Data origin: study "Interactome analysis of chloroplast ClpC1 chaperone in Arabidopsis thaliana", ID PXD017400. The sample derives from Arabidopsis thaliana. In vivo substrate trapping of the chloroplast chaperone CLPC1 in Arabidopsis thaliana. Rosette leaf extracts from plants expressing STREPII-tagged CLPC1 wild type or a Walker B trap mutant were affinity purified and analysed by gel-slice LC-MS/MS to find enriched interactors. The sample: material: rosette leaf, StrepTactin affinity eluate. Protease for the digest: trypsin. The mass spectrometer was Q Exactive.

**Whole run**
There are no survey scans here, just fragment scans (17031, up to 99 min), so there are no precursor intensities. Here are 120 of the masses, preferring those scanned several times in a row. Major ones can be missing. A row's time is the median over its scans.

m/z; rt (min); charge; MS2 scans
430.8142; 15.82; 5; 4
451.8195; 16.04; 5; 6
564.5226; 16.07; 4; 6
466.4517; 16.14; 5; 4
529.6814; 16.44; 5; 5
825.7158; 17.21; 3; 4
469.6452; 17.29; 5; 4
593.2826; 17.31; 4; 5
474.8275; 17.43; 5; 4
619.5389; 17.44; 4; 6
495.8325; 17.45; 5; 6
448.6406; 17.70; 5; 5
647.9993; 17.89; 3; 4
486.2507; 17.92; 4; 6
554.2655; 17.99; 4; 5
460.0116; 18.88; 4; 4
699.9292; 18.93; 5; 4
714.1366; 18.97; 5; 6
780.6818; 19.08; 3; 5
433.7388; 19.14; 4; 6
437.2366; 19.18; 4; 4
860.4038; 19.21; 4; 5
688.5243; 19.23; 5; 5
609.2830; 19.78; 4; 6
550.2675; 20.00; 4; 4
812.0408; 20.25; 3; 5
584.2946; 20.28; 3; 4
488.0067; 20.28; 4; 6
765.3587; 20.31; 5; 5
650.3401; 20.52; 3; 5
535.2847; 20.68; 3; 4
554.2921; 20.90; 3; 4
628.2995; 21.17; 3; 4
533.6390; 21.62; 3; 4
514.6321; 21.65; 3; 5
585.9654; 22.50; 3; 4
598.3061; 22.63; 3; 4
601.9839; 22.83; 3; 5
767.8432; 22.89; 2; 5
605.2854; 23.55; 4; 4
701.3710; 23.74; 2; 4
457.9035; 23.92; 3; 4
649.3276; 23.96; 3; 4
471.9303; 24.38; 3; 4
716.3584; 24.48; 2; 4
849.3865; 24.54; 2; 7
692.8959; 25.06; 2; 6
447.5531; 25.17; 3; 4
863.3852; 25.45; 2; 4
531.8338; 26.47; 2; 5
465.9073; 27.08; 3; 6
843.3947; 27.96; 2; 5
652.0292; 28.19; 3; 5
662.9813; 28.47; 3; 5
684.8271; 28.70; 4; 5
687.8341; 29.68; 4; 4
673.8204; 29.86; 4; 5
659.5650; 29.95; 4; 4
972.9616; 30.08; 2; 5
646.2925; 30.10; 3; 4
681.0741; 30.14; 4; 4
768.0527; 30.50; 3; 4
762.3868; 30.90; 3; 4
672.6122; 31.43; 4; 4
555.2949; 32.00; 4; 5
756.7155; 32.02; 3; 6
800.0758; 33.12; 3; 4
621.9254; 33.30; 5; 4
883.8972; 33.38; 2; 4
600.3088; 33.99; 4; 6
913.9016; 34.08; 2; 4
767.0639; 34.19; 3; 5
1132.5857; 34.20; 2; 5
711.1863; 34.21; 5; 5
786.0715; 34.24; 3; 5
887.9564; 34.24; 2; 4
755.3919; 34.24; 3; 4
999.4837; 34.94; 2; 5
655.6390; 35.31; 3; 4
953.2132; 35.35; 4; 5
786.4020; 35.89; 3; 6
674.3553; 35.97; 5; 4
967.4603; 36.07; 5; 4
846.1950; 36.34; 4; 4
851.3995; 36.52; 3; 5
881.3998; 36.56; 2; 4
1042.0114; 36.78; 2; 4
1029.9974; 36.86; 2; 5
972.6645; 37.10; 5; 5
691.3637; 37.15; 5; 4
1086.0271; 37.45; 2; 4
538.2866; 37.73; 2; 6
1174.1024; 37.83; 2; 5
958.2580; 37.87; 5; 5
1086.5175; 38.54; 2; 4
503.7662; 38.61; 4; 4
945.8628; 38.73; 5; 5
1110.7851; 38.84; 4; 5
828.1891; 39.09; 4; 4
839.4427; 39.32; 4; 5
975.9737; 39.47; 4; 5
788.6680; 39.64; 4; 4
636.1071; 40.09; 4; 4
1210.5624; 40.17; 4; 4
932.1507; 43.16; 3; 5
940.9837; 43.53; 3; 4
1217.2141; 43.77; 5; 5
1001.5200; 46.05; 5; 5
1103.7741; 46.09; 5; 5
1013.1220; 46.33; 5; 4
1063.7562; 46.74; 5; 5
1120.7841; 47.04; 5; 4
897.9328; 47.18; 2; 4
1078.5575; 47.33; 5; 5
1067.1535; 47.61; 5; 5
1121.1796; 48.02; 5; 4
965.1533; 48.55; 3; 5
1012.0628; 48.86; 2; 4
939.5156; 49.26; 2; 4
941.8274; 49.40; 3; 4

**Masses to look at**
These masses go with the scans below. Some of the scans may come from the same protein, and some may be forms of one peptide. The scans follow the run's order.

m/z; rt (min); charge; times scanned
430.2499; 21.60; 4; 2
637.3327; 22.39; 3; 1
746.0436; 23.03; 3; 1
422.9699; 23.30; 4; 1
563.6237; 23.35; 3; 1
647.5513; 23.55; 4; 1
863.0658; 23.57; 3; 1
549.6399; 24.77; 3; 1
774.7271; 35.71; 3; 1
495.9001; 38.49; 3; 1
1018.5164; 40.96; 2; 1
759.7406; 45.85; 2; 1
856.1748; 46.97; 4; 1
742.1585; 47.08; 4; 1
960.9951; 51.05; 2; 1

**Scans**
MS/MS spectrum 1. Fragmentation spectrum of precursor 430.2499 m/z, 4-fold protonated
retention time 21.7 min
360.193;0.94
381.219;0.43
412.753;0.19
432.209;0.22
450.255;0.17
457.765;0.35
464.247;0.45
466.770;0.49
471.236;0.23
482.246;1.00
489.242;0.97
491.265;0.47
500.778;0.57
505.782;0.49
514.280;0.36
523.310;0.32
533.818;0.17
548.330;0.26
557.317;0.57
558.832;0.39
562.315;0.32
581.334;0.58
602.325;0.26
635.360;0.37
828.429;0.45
Peak annotations: {"y4": 360.193, "y13+++": 450.255, "b9-H2O++": 457.765, "b9++": 466.770, "y5-H2O": 471.236, "y5": 489.242, "b10++": 523.310, "b11++": 558.832, "y6": 602.325, "b6": 635.360}
Candidate: KAVAHQPISIAIEAGGR
Confidence in the match: fairly high, 90%

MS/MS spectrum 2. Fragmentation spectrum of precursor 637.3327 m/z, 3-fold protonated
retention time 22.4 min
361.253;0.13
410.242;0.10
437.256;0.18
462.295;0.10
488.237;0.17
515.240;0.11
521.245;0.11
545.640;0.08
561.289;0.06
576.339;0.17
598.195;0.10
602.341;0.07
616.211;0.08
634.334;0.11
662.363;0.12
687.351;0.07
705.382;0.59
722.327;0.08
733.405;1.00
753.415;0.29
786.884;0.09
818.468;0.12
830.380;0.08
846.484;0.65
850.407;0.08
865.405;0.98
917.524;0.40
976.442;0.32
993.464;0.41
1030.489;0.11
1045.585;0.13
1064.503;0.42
Peak annotations: {"internal-PQAL": 410.242, "b4": 437.256, "y4": 462.295, "y8-H2O++": 488.237, "y5": 576.339, "b6": 662.363, "y6": 705.382, "b7": 733.405, "b8": 846.484, "y7": 865.405, "b9": 917.524, "y8-NH3": 976.442, "y8": 993.464, "b10": 1045.585, "y9": 1064.503}
Candidate: VLSHPQALAQC[+57.0215]ENTLTK
Confidence in the match: high, 99%

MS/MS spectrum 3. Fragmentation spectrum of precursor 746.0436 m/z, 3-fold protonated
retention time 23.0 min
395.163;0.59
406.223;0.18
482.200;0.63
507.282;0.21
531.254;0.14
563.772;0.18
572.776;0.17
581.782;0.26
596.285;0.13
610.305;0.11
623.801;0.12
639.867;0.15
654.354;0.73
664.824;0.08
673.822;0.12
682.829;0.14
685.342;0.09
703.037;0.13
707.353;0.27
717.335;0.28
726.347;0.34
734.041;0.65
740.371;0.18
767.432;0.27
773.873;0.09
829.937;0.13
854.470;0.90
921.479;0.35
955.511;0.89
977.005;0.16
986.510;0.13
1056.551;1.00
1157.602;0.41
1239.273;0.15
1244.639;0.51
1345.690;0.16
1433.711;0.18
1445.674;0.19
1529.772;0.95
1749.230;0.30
Peak annotations: {"b3": 395.163, "y4": 406.223, "b4": 482.200, "y5": 507.282, "b10-H2O++": 531.254, "b11-H2O++": 581.782, "y6": 654.354, "y13-NH3++": 664.824, "b13-H2O++": 682.829, "b6": 707.353, "b14-H2O++": 726.347, "parent-NH3+++": 740.371, "y7": 767.432, "y8": 854.470, "y18++": 921.479, "y9": 955.511, "y19-NH3++": 977.005, "y10": 1056.551, "y11": 1157.602, "y12": 1244.639, "y13": 1345.690, "y15": 1529.772}
Candidate: [+42.0106]-SHQSPKPSTSTTTSIFTSATK
Confidence in the match: high, 99%

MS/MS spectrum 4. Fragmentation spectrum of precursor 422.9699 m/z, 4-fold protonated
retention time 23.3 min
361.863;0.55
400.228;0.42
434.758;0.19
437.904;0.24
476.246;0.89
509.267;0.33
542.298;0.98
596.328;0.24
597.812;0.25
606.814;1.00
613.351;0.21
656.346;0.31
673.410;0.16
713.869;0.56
Peak annotations: {"y9+++": 361.863, "y7++": 400.228, "y11+++": 437.904, "y12+++": 476.246, "y13+++": 509.267, "y9++": 542.298, "y5-NH3": 596.328, "y10-H2O++": 597.812, "y10++": 606.814, "y5": 613.351, "y11++": 656.346, "y12++": 713.869}
Candidate: YVDVEHFSVPQGRR
Confidence in the match: high, 99%

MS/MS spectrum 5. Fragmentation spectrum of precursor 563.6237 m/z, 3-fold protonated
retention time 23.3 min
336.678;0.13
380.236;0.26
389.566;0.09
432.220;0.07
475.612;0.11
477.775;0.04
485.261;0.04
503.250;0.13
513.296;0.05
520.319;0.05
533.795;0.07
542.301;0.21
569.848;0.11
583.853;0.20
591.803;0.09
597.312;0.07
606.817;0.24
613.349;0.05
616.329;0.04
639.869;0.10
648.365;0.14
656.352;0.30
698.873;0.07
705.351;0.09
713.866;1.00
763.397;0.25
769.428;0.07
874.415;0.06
The same neutral mass as scan 4, in a different charge state and at about the same time. The peaks in common include scan 4's y5, y9++, y10++, y11++ and y12++.
Peak annotations: {"y9++": 542.301, "y10++": 606.817, "y5": 613.349, "y11++": 656.352, "y12-NH3++": 705.351, "y12++": 713.866, "y13++": 763.397}
Candidate: YVDVEHFSVPQGRR
Confidence in the match: fairly high, 90%

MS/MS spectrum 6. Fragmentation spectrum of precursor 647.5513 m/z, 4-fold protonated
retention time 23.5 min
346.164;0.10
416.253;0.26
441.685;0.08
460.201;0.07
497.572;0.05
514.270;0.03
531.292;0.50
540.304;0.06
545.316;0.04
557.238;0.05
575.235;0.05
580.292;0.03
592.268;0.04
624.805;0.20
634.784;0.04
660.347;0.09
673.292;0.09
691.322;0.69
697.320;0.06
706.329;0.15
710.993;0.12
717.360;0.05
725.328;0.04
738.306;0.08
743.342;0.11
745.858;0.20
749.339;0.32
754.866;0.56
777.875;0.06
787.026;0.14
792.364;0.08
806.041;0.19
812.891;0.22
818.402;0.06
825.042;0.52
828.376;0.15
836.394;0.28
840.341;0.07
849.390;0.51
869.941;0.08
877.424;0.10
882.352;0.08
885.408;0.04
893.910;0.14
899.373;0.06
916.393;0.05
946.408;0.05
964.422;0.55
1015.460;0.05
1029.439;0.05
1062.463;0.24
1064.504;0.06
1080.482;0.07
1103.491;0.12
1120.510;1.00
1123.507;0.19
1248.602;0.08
Peak annotations: {"y5++": 346.164, "internal-DTDK": 460.201, "y4-NH3": 514.270, "y4": 531.292, "y11++": 624.805, "b7": 673.292, "y5": 691.322, "y12-H2O++": 697.320, "y12++": 706.329, "y18+++": 710.993, "b13-H2O++": 725.328, "y13-H2O++": 745.858, "y19+++": 749.339, "y13++": 754.866, "y20+++": 787.026, "y6": 792.364, "y21+++": 806.041, "y22+++": 825.042, "y14++": 836.394, "y7": 849.390, "y15-NH3++": 885.408, "y15++": 893.910, "b9-NH3": 899.373, "b9": 916.393, "y8-H2O": 946.408, "y8": 964.422, "y17++": 1015.460, "y10-NH3": 1103.491, "y10": 1120.510, "y19++": 1123.507, "y11": 1248.602}
Candidate: NGGIDTDKDYPYKGVDGTC[+57.0215]DQIR
Confidence in the match: high, 99%

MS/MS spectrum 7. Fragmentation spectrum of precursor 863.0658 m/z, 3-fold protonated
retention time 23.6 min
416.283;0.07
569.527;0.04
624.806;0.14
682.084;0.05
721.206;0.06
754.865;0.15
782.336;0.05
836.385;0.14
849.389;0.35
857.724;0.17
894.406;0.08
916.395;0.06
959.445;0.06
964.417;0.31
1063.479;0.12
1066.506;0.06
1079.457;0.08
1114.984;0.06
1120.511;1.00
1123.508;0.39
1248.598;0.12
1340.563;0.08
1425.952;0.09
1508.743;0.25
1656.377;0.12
The same neutral mass as scan 6, at another charge and at about the same time. The peaks in common include that scan's y7, y8, y10, y11, y11++, y13++, y14++ and y19++.
Peak annotations: {"y11++": 624.806, "y13++": 754.865, "y14++": 836.385, "y7": 849.389, "b9": 916.395, "y8": 964.417, "y9": 1063.479, "b10": 1079.457, "y19-NH3++": 1114.984, "y10": 1120.511, "y19++": 1123.508, "y11": 1248.598, "y13": 1508.743}
Candidate: NGGIDTDKDYPYKGVDGTC[+57.0215]DQIR
Confidence in the match: fairly high, 90%

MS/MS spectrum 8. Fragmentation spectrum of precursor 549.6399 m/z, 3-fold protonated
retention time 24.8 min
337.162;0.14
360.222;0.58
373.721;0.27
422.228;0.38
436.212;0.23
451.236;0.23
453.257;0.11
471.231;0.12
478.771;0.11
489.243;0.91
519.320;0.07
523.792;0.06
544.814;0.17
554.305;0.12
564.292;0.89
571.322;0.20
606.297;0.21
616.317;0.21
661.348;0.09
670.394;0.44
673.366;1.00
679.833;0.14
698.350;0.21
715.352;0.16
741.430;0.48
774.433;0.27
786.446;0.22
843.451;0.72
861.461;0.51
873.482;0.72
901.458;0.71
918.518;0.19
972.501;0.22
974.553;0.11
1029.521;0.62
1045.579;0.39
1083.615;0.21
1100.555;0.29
Peak annotations: {"b8-H2O++": 422.228, "y5-H2O": 471.231, "b9-H2O++": 478.771, "y5": 489.243, "b5": 564.292, "b11-NH3++": 571.322, "b6": 661.348, "y7": 673.366, "b7": 774.433, "y8": 786.446, "b8-H2O": 843.451, "b8": 861.461, "y9": 873.482, "b9": 974.553, "b10": 1045.579, "y11": 1083.615}
Candidate: AVAH[+57.0215]QPISIAIEAGGR
Confidence in the match: very low, 20%
Not ruled out: [+57.0215]-AVAHQPISIAIEAGGR [very low, 15%]
The doubt is over which residue is modified.

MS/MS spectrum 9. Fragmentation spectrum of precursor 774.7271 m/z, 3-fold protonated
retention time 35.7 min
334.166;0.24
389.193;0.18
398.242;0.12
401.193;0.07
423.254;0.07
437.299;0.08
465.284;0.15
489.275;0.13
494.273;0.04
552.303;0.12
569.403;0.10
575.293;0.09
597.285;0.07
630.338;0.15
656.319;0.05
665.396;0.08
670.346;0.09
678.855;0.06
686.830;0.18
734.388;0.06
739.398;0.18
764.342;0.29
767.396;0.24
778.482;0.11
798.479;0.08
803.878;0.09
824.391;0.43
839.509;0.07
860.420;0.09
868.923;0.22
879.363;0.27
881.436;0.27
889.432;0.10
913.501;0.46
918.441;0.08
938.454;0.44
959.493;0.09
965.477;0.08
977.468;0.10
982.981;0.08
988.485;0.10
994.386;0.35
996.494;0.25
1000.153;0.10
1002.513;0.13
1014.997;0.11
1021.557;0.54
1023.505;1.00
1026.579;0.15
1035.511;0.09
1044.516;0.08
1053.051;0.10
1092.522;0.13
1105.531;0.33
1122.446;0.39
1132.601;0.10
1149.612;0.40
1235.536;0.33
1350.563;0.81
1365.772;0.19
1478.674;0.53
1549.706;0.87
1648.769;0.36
Peak annotations: {"internal-GLNI": 398.242, "y4": 489.275, "y6": 764.342, "y7": 879.363, "y15++": 881.436, "y16++": 938.454, "b17-H2O++": 965.477, "y8": 994.386, "b18-H2O++": 1014.997, "y18++": 1023.505, "y9": 1122.446, "y10": 1235.536, "y11": 1350.563, "y12": 1478.674, "y13": 1549.706, "y14": 1648.769}
Candidate: IYGLNIVAKDIQDDC[+57.0215]DNVTR
Confidence in the match: fairly high, 90%

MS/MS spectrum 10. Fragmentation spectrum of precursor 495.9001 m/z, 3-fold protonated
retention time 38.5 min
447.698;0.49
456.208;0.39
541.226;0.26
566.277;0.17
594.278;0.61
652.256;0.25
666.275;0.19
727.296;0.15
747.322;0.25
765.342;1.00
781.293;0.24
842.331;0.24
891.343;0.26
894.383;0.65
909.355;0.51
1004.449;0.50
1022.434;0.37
Peak annotations: -
Candidate: unassigned

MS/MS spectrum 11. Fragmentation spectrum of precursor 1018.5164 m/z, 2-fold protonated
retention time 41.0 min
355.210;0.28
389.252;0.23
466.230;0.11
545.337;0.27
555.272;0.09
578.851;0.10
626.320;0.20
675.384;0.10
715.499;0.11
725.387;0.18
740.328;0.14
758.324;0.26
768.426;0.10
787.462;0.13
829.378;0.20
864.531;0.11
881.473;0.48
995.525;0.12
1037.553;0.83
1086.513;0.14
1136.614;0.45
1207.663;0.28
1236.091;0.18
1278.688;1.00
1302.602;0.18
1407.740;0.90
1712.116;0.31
Peak annotations: {"y5": 545.337, "internal-PEKEAA": 626.320, "b6-H2O": 740.328, "b6": 758.324, "y14++": 768.426, "y7": 787.462, "b7": 829.378, "y16++": 881.473, "y9": 1037.553, "b10": 1086.513, "y10": 1136.614, "y11": 1207.663, "y12": 1278.688, "y13": 1407.740}
Candidate: [-17.0265]-QYPEKEAAVSYLEGVIEK
Confidence in the match: high, 99%

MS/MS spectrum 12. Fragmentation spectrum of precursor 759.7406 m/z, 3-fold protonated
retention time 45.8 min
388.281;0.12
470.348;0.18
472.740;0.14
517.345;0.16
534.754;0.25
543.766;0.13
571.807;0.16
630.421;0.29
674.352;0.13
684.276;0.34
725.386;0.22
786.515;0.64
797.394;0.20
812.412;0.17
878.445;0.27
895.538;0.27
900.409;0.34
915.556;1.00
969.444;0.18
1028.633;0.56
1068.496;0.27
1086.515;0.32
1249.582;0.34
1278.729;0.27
Compared with scan 11, the neutral mass is about 241.18 Da heavier. The peaks in common include that scan's b10. Moved by the same mass: scan 11's y5 to 786.515 (y7 here), y7 to 1028.633 (y9 here), y9 to 1278.729 (y11 here).
Peak annotations: {"b10-H2O++": 534.754, "b10++": 543.766, "y5": 630.421, "y7": 786.515, "b8": 900.409, "y8": 915.556, "y9": 1028.633, "b10-H2O": 1068.496, "b10": 1086.515, "b11": 1249.582, "y11": 1278.729}
Candidate: [-17.0265]-QYPEKEAAVSYLEGVIEKLK
Confidence in the match: fairly high, 90%

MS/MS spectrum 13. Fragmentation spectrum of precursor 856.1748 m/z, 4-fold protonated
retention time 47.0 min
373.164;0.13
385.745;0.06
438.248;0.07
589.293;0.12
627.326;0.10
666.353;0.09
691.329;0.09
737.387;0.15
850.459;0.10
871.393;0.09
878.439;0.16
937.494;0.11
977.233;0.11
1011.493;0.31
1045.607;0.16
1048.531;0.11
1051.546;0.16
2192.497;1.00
Peak annotations: {"b5": 589.293, "y5": 666.353, "y6": 737.387, "y7": 850.459, "y8": 937.494, "b18++": 1011.493, "y9": 1051.546}
Candidate: [+42.0106]-AALQYLESQKNAHPELGEWYNSLADLYQK
Confidence in the match: fairly high, 90%

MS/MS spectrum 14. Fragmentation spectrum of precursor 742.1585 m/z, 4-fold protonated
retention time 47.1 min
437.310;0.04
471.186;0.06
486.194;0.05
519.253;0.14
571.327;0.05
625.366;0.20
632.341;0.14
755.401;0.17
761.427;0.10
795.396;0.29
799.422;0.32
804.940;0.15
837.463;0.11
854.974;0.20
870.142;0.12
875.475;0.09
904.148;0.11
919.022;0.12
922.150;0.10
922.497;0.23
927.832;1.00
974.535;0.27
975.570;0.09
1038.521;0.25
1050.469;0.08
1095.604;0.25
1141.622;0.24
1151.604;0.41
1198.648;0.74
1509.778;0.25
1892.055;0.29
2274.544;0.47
Peak annotations: {"y5": 519.253, "y6": 632.341, "y14++": 755.401, "y7": 795.396, "y22+++": 799.422, "y15++": 804.940, "y25+++": 904.148, "y26+++": 927.832, "y9": 1038.521, "y10": 1151.604, "y22++": 1198.648, "y14": 1509.778}
Candidate: AIASNIDANFLKVVSSAIIDKYIGESAR
Confidence in the match: fairly high, 90%

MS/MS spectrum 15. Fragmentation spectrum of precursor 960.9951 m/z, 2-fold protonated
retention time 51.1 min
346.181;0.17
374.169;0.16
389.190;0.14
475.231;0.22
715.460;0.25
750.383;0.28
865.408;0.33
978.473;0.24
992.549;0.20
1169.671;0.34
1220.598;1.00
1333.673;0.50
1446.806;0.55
Peak annotations: {"b3": 346.181, "y7": 750.383, "y8": 865.408, "y11": 1220.598, "y12": 1333.673}
Candidate: TLMELLNQLDGFDNLGK
Confidence in the match: fairly high, 90%

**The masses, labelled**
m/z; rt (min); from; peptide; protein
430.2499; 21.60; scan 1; KAVAHQPISIAIEAGGR; RD21A
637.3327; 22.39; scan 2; VLSHPQALAQC[+57.0215]ENTLTK; ADT2
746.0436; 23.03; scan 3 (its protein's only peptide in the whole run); [+42.0106]-SHQSPKPSTSTTTSIFTSATK; Uncharacterized protein At5g44000 (Q67XY1) (rests on one peptide)
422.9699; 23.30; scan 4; YVDVEHFSVPQGRR; DGR2 (or a close relative)
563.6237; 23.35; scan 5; YVDVEHFSVPQGRR; DGR2 (or a close relative)
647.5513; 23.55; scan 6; NGGIDTDKDYPYKGVDGTC[+57.0215]DQIR; RD21A
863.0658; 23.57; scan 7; NGGIDTDKDYPYKGVDGTC[+57.0215]DQIR; RD21A
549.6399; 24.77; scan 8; AVAH[+57.0215]QPISIAIEAGGR (only a guess); RD21A, if the peptide is right
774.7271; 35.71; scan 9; IYGLNIVAKDIQDDC[+57.0215]DNVTR; ADT2
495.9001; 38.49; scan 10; unknown; -
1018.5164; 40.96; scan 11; [-17.0265]-QYPEKEAAVSYLEGVIEK; RPN9B
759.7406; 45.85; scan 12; [-17.0265]-QYPEKEAAVSYLEGVIEKLK; RPN9B
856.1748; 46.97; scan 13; [+42.0106]-AALQYLESQKNAHPELGEWYNSLADLYQK; RPN9B
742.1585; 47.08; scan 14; AIASNIDANFLKVVSSAIIDKYIGESAR; RPT4A (or a close relative)
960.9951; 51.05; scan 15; TLMELLNQLDGFDNLGK; RPT4A

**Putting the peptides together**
- Scans 1, 6 and 7: 2 peptides of Cysteine proteinase RD21A (RD21A, P43297). These scans cover residues 215-237 and 261-277 of its 462 residues. Scan 8 may belong here too.
- Scans 2 and 9: 2 peptides of Arogenate dehydratase/prephenate dehydratase 2, chloroplastic (ADT2, Q9SSE7). These scans cover residues 197-213 and 250-269 of its 381 residues.
- Scans 11, 12 and 13: 3 peptides of 26S proteasome non-ATPase regulatory subunit 13 homolog B (RPN9B, Q8GYA6). These scans cover residues 2-30 and 85-104 of its 386 residues.
- Scans 14 and 15: 2 peptides of 26S proteasome regulatory subunit 10B homolog A (RPT4A, Q9SEI3). These scans cover residues 192-219 and 262-278 of its 399 residues. 1 of the peptides could also come from a close relative.